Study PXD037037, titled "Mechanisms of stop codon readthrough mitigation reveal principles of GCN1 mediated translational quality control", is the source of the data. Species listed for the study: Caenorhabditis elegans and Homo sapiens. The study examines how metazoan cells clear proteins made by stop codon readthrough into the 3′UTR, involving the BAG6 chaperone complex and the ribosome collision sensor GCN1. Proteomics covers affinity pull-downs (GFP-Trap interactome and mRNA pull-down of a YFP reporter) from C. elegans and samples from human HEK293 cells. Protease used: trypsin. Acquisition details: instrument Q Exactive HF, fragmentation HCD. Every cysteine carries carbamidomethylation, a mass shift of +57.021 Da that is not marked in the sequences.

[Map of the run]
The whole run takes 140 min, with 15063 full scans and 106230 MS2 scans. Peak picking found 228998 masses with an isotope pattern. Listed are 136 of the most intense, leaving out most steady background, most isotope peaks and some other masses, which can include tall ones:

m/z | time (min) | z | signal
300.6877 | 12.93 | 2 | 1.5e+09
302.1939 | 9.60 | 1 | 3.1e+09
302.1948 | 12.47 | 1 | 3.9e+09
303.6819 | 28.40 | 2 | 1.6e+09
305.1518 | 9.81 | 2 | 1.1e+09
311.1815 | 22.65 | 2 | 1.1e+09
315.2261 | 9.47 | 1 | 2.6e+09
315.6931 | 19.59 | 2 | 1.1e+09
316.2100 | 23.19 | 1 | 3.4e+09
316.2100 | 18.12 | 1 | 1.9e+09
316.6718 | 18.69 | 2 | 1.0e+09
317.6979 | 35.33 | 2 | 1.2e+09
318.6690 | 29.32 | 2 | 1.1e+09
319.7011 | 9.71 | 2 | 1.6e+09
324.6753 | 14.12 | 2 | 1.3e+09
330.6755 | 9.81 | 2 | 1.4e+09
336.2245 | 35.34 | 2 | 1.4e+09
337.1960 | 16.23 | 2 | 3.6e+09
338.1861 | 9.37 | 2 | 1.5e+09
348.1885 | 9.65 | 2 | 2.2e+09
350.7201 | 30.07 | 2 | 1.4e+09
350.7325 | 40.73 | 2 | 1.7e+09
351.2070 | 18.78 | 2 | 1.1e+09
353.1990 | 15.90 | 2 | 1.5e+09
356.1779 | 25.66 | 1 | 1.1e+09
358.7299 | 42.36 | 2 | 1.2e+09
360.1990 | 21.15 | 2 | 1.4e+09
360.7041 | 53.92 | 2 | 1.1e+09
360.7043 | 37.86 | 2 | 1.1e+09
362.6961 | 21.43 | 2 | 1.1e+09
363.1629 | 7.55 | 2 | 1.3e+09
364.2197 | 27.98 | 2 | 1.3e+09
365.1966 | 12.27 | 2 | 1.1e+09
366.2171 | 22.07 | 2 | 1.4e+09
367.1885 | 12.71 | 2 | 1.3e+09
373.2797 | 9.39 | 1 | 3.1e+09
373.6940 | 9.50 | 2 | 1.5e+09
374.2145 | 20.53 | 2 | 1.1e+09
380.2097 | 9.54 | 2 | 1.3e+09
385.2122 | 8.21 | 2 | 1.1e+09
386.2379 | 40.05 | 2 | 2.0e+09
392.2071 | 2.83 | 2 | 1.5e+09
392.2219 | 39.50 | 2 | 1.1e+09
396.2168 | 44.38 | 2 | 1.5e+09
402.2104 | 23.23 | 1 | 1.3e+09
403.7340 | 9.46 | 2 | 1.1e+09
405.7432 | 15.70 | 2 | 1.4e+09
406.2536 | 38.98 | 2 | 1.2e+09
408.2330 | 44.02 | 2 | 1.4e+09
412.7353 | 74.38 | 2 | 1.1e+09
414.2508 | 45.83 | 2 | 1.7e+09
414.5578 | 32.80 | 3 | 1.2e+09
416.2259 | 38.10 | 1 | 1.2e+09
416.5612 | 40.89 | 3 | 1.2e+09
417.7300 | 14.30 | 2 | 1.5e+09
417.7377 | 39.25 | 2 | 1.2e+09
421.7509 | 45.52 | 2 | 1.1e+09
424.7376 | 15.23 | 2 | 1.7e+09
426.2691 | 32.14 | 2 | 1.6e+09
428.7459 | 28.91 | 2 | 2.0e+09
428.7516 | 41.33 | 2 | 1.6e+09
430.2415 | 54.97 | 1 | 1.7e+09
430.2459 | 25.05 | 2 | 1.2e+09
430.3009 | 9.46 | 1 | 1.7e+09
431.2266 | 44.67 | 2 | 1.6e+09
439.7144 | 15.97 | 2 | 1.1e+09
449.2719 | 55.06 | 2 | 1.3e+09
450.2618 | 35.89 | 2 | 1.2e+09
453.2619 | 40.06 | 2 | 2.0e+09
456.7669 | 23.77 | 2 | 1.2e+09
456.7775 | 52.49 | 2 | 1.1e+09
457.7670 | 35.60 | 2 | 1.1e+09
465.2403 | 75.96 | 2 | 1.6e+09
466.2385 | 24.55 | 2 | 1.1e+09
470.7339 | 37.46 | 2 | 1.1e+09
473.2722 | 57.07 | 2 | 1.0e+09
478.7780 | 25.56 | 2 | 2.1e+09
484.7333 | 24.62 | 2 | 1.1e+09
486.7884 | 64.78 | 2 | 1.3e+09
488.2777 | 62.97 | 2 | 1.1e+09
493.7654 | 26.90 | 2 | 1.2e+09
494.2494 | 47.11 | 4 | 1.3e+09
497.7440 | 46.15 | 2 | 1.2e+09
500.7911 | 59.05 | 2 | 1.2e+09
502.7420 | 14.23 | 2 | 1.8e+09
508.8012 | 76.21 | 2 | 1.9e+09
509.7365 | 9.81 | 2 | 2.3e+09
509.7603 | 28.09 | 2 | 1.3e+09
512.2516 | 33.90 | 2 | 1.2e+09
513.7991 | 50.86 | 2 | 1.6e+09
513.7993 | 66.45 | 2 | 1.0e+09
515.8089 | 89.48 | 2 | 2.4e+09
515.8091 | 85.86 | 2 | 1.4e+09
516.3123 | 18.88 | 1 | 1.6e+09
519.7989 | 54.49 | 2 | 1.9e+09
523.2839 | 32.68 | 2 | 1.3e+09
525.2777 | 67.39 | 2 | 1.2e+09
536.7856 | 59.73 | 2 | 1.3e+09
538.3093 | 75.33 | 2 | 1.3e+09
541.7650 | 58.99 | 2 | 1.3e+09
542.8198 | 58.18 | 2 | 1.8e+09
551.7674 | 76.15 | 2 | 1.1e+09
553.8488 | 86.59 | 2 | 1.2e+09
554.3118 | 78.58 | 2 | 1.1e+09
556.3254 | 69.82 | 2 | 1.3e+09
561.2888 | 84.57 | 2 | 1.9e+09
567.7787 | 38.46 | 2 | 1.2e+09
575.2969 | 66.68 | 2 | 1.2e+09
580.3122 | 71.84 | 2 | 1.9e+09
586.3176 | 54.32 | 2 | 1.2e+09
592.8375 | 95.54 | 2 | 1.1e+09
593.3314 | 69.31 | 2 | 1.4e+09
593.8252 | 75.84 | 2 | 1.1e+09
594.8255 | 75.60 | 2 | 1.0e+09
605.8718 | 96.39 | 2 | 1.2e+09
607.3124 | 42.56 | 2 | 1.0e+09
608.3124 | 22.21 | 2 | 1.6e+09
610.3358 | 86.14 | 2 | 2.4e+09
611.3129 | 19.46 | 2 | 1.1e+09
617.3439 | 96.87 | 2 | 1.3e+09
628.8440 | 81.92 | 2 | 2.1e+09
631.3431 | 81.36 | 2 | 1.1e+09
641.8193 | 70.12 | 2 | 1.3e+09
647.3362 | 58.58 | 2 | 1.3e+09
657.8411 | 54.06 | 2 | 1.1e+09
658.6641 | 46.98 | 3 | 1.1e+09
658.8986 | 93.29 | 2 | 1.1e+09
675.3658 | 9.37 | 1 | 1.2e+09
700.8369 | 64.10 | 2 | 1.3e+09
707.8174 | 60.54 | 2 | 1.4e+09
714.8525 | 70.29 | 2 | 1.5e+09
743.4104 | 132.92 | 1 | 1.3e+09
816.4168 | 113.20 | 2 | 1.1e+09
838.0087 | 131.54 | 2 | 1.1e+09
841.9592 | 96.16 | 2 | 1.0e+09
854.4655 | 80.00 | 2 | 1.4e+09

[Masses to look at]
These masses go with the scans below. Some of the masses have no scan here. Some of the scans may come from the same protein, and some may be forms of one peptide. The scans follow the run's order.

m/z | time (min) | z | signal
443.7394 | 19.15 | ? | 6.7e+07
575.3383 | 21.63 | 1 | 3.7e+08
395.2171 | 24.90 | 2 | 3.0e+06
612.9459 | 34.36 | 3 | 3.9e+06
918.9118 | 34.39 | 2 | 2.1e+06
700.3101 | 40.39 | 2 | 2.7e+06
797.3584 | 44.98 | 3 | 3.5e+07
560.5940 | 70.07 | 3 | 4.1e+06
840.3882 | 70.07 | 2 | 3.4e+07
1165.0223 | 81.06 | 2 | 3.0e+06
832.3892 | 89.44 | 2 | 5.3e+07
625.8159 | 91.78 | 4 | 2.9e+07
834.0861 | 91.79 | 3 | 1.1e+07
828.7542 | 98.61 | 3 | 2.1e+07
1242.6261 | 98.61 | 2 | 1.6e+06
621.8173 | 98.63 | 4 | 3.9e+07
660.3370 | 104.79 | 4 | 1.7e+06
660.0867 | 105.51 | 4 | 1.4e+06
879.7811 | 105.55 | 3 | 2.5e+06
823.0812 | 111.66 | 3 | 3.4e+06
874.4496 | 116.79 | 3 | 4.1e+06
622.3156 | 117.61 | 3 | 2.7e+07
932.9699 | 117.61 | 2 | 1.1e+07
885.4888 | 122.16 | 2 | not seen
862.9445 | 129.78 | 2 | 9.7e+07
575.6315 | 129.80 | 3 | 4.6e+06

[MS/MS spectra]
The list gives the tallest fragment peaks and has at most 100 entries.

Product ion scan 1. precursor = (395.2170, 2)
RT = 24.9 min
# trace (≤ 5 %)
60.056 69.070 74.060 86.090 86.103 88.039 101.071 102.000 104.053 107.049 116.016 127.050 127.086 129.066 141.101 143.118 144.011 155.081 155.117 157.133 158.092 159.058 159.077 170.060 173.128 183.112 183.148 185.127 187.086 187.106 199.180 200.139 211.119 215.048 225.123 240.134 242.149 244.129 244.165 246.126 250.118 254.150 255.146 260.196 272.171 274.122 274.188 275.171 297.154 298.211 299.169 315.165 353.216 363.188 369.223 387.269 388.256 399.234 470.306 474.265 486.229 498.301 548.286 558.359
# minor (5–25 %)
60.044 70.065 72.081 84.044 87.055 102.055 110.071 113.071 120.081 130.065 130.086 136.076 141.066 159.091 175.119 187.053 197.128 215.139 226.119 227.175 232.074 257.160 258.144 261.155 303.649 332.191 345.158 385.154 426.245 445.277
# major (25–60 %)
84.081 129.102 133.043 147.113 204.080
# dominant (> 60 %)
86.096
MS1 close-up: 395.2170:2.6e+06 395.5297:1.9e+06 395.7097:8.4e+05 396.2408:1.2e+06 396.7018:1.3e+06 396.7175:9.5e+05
Possible identities:
1. CALLANK, probability 0.95
What each peak is:
y1: 147.113
y2: 261.155
y3: 332.191
y4: 445.277
y5: 558.359
b2: 232.074
b3: 345.158
y1-H2O: 129.102
y1-NH3: 130.086
y2-NH3: 244.129
y3-NH3: 315.165
a1: 133.043
a2: 204.080
internal ALL: 298.211
internal LAN: 299.169
K-NH3 immonium: 84.081
L/I immonium: 86.096
N immonium: 87.055

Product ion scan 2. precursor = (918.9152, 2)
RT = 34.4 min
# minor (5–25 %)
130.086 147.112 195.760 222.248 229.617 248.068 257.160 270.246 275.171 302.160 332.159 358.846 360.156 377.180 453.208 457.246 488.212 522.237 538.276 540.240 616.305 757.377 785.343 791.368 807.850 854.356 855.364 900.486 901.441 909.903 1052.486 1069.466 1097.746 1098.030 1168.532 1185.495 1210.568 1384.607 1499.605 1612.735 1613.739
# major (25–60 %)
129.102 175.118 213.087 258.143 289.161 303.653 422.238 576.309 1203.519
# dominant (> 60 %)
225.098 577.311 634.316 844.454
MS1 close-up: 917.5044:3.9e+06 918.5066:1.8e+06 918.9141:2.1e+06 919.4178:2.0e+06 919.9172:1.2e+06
Possible identities:
1. HSLN(deam)SSSASTTEPDFQK, probability 0.98
What each peak is:
y1: 147.112
y2: 275.171
y3: 422.238
y5: 634.316
y9: 1052.486
y13: 1384.607
y15: 1612.735
b2: 225.098
b4: 453.208
b5: 540.240
b8: 785.343
b12: 1203.519
y1-H2O: 129.102
y1-NH3: 130.086
y2-H2O: 257.160
y2-NH3: 258.143
y5-H2O: 616.305
b9-H2O: 854.356
b12-H2O: 1185.495
prec-H2O++: 909.903
internal PD: 213.087
internal PDF: 360.156
internal PDFQ: 488.212
y15 isotope: 1613.739

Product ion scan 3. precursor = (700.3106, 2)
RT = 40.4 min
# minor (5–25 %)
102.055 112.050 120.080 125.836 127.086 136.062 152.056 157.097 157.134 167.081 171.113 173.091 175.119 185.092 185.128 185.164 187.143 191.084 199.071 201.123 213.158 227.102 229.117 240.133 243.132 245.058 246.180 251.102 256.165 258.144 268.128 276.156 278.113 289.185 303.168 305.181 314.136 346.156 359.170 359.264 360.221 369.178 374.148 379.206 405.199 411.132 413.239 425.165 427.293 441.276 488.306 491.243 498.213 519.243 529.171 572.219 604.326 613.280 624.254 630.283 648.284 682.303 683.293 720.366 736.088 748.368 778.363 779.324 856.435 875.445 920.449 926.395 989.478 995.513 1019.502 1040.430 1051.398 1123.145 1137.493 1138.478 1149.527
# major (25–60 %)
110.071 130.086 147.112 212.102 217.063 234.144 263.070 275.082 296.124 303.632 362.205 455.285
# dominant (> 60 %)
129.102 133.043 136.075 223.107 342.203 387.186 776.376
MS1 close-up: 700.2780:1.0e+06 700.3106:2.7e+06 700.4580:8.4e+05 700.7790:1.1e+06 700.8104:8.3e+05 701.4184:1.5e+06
Possible identities:
1. SYCNVGDIEGASK, probability 0.99
What each peak is:
y1: 147.112
y2: 234.144
y3: 305.181
y4: 362.205
y5: 491.243
y6: 604.326
y8: 776.376
y9: 875.445
y10: 989.478
y11: 1149.527
b2: 251.102
b3: 411.132
y1-H2O: 129.102
y1-NH3: 130.086
y12-NH3++: 648.284
a2: 223.107
internal CNV: 374.148
E immonium: 102.055
C(cam) immonium: 133.043
Y immonium: 136.075

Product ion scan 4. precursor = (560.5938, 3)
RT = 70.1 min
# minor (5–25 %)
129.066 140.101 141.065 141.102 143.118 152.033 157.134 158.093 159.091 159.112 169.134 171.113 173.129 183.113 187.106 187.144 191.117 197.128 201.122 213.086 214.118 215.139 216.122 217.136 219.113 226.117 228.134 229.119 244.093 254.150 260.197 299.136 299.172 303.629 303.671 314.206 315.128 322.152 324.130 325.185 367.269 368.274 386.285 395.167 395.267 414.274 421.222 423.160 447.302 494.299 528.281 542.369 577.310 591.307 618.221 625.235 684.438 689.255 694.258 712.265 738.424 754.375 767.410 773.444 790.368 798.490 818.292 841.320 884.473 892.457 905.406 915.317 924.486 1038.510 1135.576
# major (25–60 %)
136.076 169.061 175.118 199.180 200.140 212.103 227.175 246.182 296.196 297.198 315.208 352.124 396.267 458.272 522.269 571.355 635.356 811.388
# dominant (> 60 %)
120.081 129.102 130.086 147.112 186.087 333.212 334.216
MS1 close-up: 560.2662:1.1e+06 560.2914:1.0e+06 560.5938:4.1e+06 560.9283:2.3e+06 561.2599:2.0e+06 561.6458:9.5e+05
Possible identities:
1. AGDMENAENILTVM(ox)R, probability 0.90
What each peak is:
y1: 175.118
y2: 322.152
y3: 421.222
y4: 522.269
y5: 635.356
b2: 129.066
b3: 244.093
b6: 618.221
b7: 689.255
b8: 818.292
y1-NH3: 158.093
y4-CH4SO: 458.272
y5-CH4SO: 571.355
y6-CH4SO: 684.438
b9-NH3: 915.317

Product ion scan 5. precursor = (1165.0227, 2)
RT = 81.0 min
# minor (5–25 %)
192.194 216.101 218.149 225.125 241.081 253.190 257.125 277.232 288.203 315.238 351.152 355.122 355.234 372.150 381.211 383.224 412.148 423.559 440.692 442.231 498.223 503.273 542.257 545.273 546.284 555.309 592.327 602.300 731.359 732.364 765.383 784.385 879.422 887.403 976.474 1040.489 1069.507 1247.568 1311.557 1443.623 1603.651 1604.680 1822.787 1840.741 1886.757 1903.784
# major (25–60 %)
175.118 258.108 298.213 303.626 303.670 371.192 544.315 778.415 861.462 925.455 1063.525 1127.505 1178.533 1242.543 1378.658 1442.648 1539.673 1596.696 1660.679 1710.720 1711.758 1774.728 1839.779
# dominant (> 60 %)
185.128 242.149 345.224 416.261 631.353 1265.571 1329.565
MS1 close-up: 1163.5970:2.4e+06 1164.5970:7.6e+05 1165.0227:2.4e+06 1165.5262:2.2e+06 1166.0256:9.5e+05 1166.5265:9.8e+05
Possible identities:
1. AILQEN(deam)GCLSDSDM(ox)FSQAGLR, probability 0.70
2. something else, probability 0.30
What each peak is:
y1: 175.118
y2: 288.203
y3: 345.224
y4: 416.261
y5: 544.315
y6: 631.353
y7: 778.415
y8: 925.455
y9: 1040.489
y10: 1127.505
y11: 1242.543
y12: 1329.565
y13: 1442.648
y16: 1774.728
y17: 1903.784
b2: 185.128
b3: 298.213
b5: 555.309
b8: 887.403
y11-CH4SO: 1178.533
y12-CH4SO: 1265.571
y12-H2O: 1311.557
y13-CH4SO: 1378.658
y17-CH4SO: 1839.779
y17-NH3: 1886.757
b10-H2O: 1069.507
internal LQ: 242.149
internal QAG: 257.125
internal QE: 258.108
internal ILQ: 355.234
internal LQE: 371.192

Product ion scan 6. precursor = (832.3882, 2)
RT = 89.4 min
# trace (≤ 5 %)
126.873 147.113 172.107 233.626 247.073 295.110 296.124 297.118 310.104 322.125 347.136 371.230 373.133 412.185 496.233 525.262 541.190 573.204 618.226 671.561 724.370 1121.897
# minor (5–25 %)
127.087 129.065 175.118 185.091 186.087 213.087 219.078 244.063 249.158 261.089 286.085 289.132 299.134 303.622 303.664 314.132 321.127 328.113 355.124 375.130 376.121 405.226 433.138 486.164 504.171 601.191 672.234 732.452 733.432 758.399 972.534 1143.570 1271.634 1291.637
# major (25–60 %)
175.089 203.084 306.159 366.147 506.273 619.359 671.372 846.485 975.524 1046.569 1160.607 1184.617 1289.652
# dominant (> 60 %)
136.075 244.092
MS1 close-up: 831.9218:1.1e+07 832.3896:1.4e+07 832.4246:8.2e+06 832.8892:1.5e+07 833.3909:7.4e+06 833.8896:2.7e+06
Relative to scan 4, the neutral mass is about 16.00 Da lighter. The peaks in common include scan 4's b2, b3, b6 and y1. Shifted by that mass: that scan's y2 to 306.159, y3 to 405.226, y4 to 506.273, y5 to 619.359.
Possible identities:
1. AGDMENAENILTVMR, probability 0.99
What each peak is:
y1: 175.118
y2: 306.159
y3: 405.226
y4: 506.273
y5: 619.359
y6: 732.452
y7: 846.485
y8: 975.524
y9: 1046.569
y10: 1160.607
y11: 1289.652
b2: 129.065
b3: 244.092
b4: 375.130
b5: 504.171
b6: 618.226
y2-NH3: 289.132
y10-NH3: 1143.570
y11-H2O: 1271.634
b5-H2O: 486.164
b6-NH3: 601.191
b7-NH3: 672.234
a4: 347.136
internal NA: 186.087
internal DM-CO: 219.078
internal DM: 247.073
internal ME: 261.089
internal GDME: 433.138
Likely co-fragmented peptide: AMYLPDTLSPADQLK (2+, m/z 831.92): y1 147.113, b2 203.084, b3 366.147, y6 671.372, y7 758.399, y9 972.534, y11 1184.617

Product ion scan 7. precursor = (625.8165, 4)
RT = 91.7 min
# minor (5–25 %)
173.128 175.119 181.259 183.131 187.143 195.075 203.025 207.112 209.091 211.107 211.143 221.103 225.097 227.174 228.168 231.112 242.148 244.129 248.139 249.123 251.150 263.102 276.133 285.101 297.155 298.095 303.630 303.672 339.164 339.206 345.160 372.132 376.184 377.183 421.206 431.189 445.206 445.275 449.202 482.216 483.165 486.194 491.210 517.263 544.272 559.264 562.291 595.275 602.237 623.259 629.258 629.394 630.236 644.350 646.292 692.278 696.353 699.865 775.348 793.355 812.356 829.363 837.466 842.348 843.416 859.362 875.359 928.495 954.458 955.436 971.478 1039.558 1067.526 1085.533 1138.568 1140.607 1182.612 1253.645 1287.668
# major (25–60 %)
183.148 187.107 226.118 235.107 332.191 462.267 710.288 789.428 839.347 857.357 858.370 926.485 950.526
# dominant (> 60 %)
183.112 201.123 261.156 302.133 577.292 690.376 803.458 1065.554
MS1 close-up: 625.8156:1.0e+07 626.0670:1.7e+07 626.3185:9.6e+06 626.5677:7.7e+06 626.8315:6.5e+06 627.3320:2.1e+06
Relative to scan 1, this peptide measures about 1710.82 Da heavier. Recurring here: that scan's y2, y3 and y4.
Possible identities:
1. EVQM(ox)HSFPLQFTLHCALLANK, probability 0.99
What each peak is:
y2: 261.156
y3: 332.191
y4: 445.275
y6: 629.394
y7: 789.428
y8: 926.485
y9: 1039.558
y10: 1140.607
y11: 1287.668
y11++: 644.350
b7: 875.359
y2-NH3: 244.129
y10-NH3++: 562.291
y12-NH3++: 699.865
b2-H2O: 211.107
b3-H2O: 339.164
b4-H2O: 486.194
b5-H2O: 623.259
b6-H2O: 710.288
b7-H2O: 857.357
a2: 201.123
internal CAL: 345.160
internal M(ox)HS: 372.132
internal QFT: 377.183
internal LHCA: 482.216

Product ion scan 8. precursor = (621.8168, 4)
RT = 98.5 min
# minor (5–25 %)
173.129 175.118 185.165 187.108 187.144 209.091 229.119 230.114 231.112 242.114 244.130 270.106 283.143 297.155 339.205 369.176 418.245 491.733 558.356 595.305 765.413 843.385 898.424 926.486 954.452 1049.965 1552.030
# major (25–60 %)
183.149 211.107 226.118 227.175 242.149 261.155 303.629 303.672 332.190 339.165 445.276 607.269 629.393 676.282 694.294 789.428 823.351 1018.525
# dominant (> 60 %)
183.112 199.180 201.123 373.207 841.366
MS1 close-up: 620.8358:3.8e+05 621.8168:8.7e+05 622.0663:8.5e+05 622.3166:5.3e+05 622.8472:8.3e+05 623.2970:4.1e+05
Against scan 7, the neutral mass is about 16.00 Da lighter. Shared peaks include scan 7's y2, y3, y4, y6, y7 and y8.
Possible identities:
1. EVQMHSFPLQFTLHCALLANK, probability 0.90
What each peak is:
y2: 261.155
y3: 332.190
y4: 445.276
y5: 558.356
y6: 629.393
y7: 789.428
y8: 926.486
b2: 229.119
y2-NH3: 244.130
b2-H2O: 211.107
b3-H2O: 339.165
b5-H2O: 607.269
b6-H2O: 694.294
b7-H2O: 841.366
a2: 201.123

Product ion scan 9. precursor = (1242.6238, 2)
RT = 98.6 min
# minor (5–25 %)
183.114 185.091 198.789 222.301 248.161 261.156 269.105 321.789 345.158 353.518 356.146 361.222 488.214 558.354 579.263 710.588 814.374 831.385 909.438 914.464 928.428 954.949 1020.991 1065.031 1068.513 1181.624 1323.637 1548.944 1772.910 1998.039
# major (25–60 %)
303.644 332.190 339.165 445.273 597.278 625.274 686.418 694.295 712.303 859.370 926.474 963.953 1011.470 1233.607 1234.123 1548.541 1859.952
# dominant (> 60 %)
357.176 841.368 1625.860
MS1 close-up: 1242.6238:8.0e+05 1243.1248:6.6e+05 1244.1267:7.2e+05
The same neutral mass as scan 8, at another charge and at about the same time. The peaks in common include scan 8's y2, y3, y4, y5 and y8.
Possible identities:
1. EVQMHSFPLQFTLHCALLANK, probability 0.99
What each peak is:
y2: 261.156
y3: 332.190
y4: 445.273
y5: 558.354
y8: 926.474
y14: 1625.860
y15: 1772.910
y16: 1859.952
b3: 357.176
b4: 488.214
b5: 625.274
b6: 712.303
b7: 859.370
b15++: 928.428
b16++: 963.953
y8-NH3: 909.438
b3-H2O: 339.165
b6-H2O: 694.295
b7-H2O: 841.368
b16-H2O++: 954.949
b17-H2O++: 1011.470
b18-NH3++: 1068.513
a5: 597.278
prec-H2O++: 1233.607
prec-NH3++: 1234.123
internal MH: 269.105
internal CAL: 345.158

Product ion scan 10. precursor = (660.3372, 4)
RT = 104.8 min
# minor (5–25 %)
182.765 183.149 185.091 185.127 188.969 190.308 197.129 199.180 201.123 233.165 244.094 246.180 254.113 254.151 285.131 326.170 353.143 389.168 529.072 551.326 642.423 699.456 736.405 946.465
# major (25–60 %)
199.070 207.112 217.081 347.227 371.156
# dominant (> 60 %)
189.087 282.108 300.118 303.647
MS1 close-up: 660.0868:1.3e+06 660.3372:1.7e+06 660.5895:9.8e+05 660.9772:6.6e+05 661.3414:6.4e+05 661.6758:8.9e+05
Possible identities:
1. DTTALSFFHM(ox)LNGAALRGEIETVK picked at isotope +1, probability 0.40
2. DTTALSFFHM(ox)LN(deam)GAALRGEIETVK, probability 0.15
3. something else, probability 0.45
What each peak is (best match):
y2: 246.180
y3: 347.227
b2: 217.081
b4: 389.168
b2-H2O: 199.070
b3-H2O: 300.118
b4-H2O: 371.156
a2: 189.087
internal AL: 185.127
internal LS: 201.123

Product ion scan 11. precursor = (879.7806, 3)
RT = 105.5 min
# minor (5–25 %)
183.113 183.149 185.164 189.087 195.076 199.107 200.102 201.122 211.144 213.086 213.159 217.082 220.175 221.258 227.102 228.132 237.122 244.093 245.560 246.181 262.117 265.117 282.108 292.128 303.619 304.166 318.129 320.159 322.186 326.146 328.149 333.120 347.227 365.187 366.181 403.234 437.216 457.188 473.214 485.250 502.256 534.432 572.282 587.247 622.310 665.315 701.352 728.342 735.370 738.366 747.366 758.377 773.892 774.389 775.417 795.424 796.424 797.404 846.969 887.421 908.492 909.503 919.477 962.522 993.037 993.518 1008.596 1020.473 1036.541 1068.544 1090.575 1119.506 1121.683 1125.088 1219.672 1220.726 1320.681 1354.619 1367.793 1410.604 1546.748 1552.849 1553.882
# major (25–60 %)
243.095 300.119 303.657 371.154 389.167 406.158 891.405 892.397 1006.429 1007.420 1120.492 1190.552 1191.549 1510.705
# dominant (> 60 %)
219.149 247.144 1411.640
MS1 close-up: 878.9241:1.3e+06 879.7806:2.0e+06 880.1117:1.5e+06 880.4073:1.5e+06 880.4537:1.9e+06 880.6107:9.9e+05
Possible identities:
1. DTTALSFFHM(ox)LNGAALRGEIETVK, probability 0.90
What each peak is:
y2: 246.181
y3: 347.227
y7: 775.417
y19++: 1068.544
y20++: 1125.088
b2: 217.082
b3: 318.129
b4: 389.167
b5: 502.256
b9: 1020.473
y19-CH4SO++: 1036.541
b3-H2O: 300.119
b4-H2O: 371.154
a2: 189.087
Likely co-fragmented peptide: FVVGYALDYNEYFR (2+, m/z 878.42): b2 247.144, y2 322.186, b4 403.234, y3 485.250, y7 1006.429, y8 1119.506, y9 1190.552

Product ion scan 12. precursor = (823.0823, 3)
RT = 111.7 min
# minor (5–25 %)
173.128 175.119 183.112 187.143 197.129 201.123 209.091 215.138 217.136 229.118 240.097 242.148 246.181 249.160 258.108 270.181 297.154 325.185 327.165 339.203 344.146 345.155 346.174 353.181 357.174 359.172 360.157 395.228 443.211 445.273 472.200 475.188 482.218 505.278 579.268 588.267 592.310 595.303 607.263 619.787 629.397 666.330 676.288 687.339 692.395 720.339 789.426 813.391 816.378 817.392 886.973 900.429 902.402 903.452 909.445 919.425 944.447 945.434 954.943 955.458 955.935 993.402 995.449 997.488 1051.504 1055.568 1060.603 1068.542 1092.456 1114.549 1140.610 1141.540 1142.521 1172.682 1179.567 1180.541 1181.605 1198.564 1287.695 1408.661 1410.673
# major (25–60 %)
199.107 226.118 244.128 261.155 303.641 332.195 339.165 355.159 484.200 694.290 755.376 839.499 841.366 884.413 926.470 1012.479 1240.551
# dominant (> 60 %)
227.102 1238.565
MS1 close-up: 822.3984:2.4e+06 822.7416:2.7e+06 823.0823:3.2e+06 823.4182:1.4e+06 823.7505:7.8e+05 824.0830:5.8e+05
Against scan 9, the neutral mass is about 17.01 Da lighter. The peaks in common include scan 9's b3, y2, y3, y4 and y8. Moved by the same mass, divided by the ion's charge: that scan's b16++ to 955.458.
Possible identities:
1. EVQMHSFPLQ(-nh3)FTLHCALLANK, probability 0.75
2. something else, probability 0.25
What each peak is:
y2: 261.155
y3: 332.195
y4: 445.273
y6: 629.397
y7: 789.426
y8: 926.470
y10: 1140.610
y11: 1287.695
b2: 229.118
b3: 357.174
b10: 1180.541
b16++: 955.458
b18++: 1068.542
y2-NH3: 244.128
y8-NH3: 909.445
b3-H2O: 339.165
b5-H2O: 607.263
b6-H2O: 694.290
b7-H2O: 841.366
b9-H2O: 1051.504
b12-H2O: 1410.673
a2: 201.123
prec-NH3+++: 817.392
internal VQM: 359.172
internal Q(-nh3)FT: 360.157
internal LHCA: 482.218

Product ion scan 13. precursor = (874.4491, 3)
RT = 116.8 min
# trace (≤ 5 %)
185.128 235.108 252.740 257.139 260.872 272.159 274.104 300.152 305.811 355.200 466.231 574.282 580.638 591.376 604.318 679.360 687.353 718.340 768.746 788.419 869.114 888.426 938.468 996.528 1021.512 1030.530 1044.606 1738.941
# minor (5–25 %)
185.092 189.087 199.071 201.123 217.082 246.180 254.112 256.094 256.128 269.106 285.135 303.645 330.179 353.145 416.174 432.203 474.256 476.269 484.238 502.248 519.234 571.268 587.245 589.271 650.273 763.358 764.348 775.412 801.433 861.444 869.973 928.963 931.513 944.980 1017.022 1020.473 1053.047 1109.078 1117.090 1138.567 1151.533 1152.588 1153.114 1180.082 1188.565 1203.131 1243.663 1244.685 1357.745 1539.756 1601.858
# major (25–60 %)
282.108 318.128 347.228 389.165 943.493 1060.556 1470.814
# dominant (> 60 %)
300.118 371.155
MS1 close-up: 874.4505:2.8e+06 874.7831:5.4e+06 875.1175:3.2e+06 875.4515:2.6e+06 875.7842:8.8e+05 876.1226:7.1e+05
Compared with scan 11, this peptide measures about 15.99 Da lighter. The peaks in common include that scan's b2, b3, b4, b5, b9, y2, y3 and y7. Moved by the same mass, divided by the ion's charge: scan 11's y19++ to 1060.556, y20++ to 1117.090.
Possible identities:
1. DTTALSFFHMLNGAALRGEIETVK, probability 0.99
What each peak is:
y2: 246.180
y3: 347.228
y4: 476.269
y7: 775.412
y8: 931.513
y9: 1044.606
y13: 1357.745
y14: 1470.814
y15: 1601.858
y15++: 801.433
y16: 1738.941
y16++: 869.973
y17++: 943.493
y18++: 1017.022
y19++: 1060.556
y20++: 1117.090
y22++: 1203.131
b2: 217.082
b3: 318.128
b4: 389.165
b5: 502.248
b6: 589.271
b9: 1020.473
b10: 1151.533
b13++: 718.340
b22++: 1188.565
y16-NH3++: 861.444
b2-H2O: 199.071
b3-H2O: 300.118
b4-H2O: 371.155
b5-H2O: 484.238
b6-H2O: 571.268
b22-NH3++: 1180.082
a2: 189.087
a5: 474.256
internal AL: 185.128
internal LS: 201.123
internal SF: 235.108
internal FH-CO: 257.139
internal HM: 269.106
internal ALS: 272.159
internal FH: 285.135
internal GEI: 300.152
internal FHM: 416.174
internal FFH: 432.203
internal SFFH: 519.234

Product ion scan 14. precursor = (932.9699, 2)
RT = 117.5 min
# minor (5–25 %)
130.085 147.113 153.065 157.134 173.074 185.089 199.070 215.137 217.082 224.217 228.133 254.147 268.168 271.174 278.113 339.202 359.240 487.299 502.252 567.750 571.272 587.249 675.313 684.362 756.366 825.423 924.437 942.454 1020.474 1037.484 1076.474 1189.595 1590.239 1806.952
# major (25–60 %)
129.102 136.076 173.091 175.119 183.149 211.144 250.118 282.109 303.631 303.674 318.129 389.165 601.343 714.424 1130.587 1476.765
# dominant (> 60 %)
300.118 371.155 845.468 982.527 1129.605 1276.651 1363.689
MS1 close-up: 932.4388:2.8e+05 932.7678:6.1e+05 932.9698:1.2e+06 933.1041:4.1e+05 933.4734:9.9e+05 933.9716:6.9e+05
Compared with scan 13, this peptide measures about 756.40 Da lighter. Shared peaks include scan 13's b2, b3, b4, b5 and b9. Shifted by that mass: that scan's y8 to 175.119 (y1 here), y13 to 601.343 (y6 here), y14 to 714.424 (y7 here), y15 to 845.468 (y8 here), y16 to 982.527 (y9 here).
Possible identities:
1. DTTALSFFHMLNGAALR, probability 0.99
What each peak is:
y1: 175.119
y3: 359.240
y5: 487.299
y6: 601.343
y7: 714.424
y8: 845.468
y9: 982.527
y10: 1129.605
y11: 1276.651
y12: 1363.689
y13: 1476.765
b2: 217.082
b3: 318.129
b4: 389.165
b5: 502.252
b9: 1020.474
y2-NH3: 271.174
b2-H2O: 199.070
b3-H2O: 300.118
b4-H2O: 371.155
b6-H2O: 571.272
internal TA: 173.091
internal LN: 228.133

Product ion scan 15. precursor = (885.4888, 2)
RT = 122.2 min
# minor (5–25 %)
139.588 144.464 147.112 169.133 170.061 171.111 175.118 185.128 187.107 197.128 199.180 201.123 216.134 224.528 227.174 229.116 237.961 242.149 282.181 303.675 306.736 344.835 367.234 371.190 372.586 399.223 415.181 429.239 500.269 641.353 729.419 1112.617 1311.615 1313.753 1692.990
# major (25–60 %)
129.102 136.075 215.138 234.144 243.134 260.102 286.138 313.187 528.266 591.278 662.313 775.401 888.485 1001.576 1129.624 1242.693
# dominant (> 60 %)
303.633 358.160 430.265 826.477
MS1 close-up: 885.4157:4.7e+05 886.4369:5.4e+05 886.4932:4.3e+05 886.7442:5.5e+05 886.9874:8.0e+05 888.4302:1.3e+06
Possible identities: no reliable match

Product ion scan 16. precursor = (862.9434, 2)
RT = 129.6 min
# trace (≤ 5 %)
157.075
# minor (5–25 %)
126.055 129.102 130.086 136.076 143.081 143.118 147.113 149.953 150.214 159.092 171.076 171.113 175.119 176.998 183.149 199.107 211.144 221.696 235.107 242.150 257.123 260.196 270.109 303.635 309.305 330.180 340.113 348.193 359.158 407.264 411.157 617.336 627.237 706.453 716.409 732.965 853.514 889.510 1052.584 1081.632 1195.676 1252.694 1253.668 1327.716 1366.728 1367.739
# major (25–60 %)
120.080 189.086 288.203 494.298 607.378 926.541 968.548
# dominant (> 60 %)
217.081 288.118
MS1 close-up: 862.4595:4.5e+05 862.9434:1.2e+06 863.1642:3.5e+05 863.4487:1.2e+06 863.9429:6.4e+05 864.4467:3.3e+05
Possible identities:
1. SEAANGNLDFVLSFLK, probability 0.99
What each peak is:
y1: 147.113
y2: 260.196
y3: 407.264
y4: 494.298
y5: 607.378
y6: 706.453
y7: 853.514
y8: 968.548
y9: 1081.632
y10: 1195.676
y11: 1252.694
y12: 1366.728
b2: 217.081
b3: 288.118
b4: 359.158
y1-H2O: 129.102
y1-NH3: 130.086
b3-H2O: 270.109
b7-NH3: 627.237
a2: 189.086
internal AA: 143.081
internal SF: 235.107
internal AAN: 257.123
internal LSF-H2O: 330.180
internal LSF: 348.193
F immonium: 120.080
y12 isotope: 1367.739

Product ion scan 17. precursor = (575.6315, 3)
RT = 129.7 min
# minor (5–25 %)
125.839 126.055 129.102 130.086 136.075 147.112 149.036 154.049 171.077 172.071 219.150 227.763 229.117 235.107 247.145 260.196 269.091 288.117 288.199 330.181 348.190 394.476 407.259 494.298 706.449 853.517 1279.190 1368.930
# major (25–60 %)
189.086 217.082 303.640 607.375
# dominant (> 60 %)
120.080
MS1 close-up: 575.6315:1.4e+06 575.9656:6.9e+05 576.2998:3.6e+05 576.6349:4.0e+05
The same neutral mass as scan 16, in a different charge state and at about the same time. Recurring here: that scan's b3, y1, y2, y3, y4, y5, y6 and y7.
Possible identities:
1. SEAANGNLDFVLSFLK, probability 0.99
What each peak is:
y1: 147.112
y2: 260.196
y3: 407.259
y4: 494.298
y5: 607.375
y6: 706.449
y7: 853.517
b2: 217.082
b3: 288.117
y1-H2O: 129.102
y1-NH3: 130.086
a2: 189.086
internal NG: 172.071
internal FV-CO: 219.150
internal LD: 229.117
internal SF: 235.107
internal FV: 247.145
internal LSF-H2O: 330.181
internal LSF: 348.190
F immonium: 120.080

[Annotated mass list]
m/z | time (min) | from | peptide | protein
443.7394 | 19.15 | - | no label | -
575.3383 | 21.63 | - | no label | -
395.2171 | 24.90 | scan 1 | CALLANK | LRPPRC
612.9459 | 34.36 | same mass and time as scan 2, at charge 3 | HSLN(deam)SSSASTTEPDFQK | LRPPRC
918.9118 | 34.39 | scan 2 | HSLN(deam)SSSASTTEPDFQK | LRPPRC
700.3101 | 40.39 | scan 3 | SYCNVGDIEGASK | LRPPRC
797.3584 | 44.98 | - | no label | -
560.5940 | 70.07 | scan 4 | AGDMENAENILTVM(ox)R | LRPPRC
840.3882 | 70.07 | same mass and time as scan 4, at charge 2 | AGDMENAENILTVM(ox)R | LRPPRC
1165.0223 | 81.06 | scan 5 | AILQEN(deam)GCLSDSDM(ox)FSQAGLR (uncertain) | LRPPRC, if the peptide is right
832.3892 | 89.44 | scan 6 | AGDMENAENILTVMR | LRPPRC
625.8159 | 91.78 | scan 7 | EVQM(ox)HSFPLQFTLHCALLANK | LRPPRC
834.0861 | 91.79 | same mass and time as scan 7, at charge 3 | EVQM(ox)HSFPLQFTLHCALLANK | LRPPRC
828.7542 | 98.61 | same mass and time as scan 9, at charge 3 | EVQMHSFPLQFTLHCALLANK | LRPPRC
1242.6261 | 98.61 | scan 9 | EVQMHSFPLQFTLHCALLANK | LRPPRC
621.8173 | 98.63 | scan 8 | EVQMHSFPLQFTLHCALLANK | LRPPRC
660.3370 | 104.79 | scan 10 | DTTALSFFHM(ox)LNGAALRGEIETVK picked at isotope +1 (only a guess) | LRPPRC, if the peptide is right
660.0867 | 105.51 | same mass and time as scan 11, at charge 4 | DTTALSFFHM(ox)LNGAALRGEIETVK | LRPPRC
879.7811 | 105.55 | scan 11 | DTTALSFFHM(ox)LNGAALRGEIETVK | LRPPRC
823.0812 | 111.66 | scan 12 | EVQMHSFPLQ(-nh3)FTLHCALLANK (uncertain) | LRPPRC, if the peptide is right
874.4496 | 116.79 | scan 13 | DTTALSFFHMLNGAALRGEIETVK | LRPPRC
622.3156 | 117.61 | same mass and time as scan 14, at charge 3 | DTTALSFFHMLNGAALR | LRPPRC
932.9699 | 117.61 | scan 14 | DTTALSFFHMLNGAALR | LRPPRC
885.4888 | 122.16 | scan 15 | no label | -
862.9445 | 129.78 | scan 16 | SEAANGNLDFVLSFLK | LRPPRC
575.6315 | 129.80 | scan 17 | SEAANGNLDFVLSFLK | LRPPRC

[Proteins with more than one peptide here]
- Scans 1, 2, 3, 4, 6, 7, 8, 9, 11, 13, 14, 16 and 17: 8 peptides of Leucine-rich PPR motif-containing protein, mitochondrial (LRPPRC, P42704, Homo sapiens). These scans cover residues 206-218, 245-259, 399-419, 514-529, 783-806 and 1021-1037 of its 1394 residues. Scans 5, 10 and 12 may belong here too.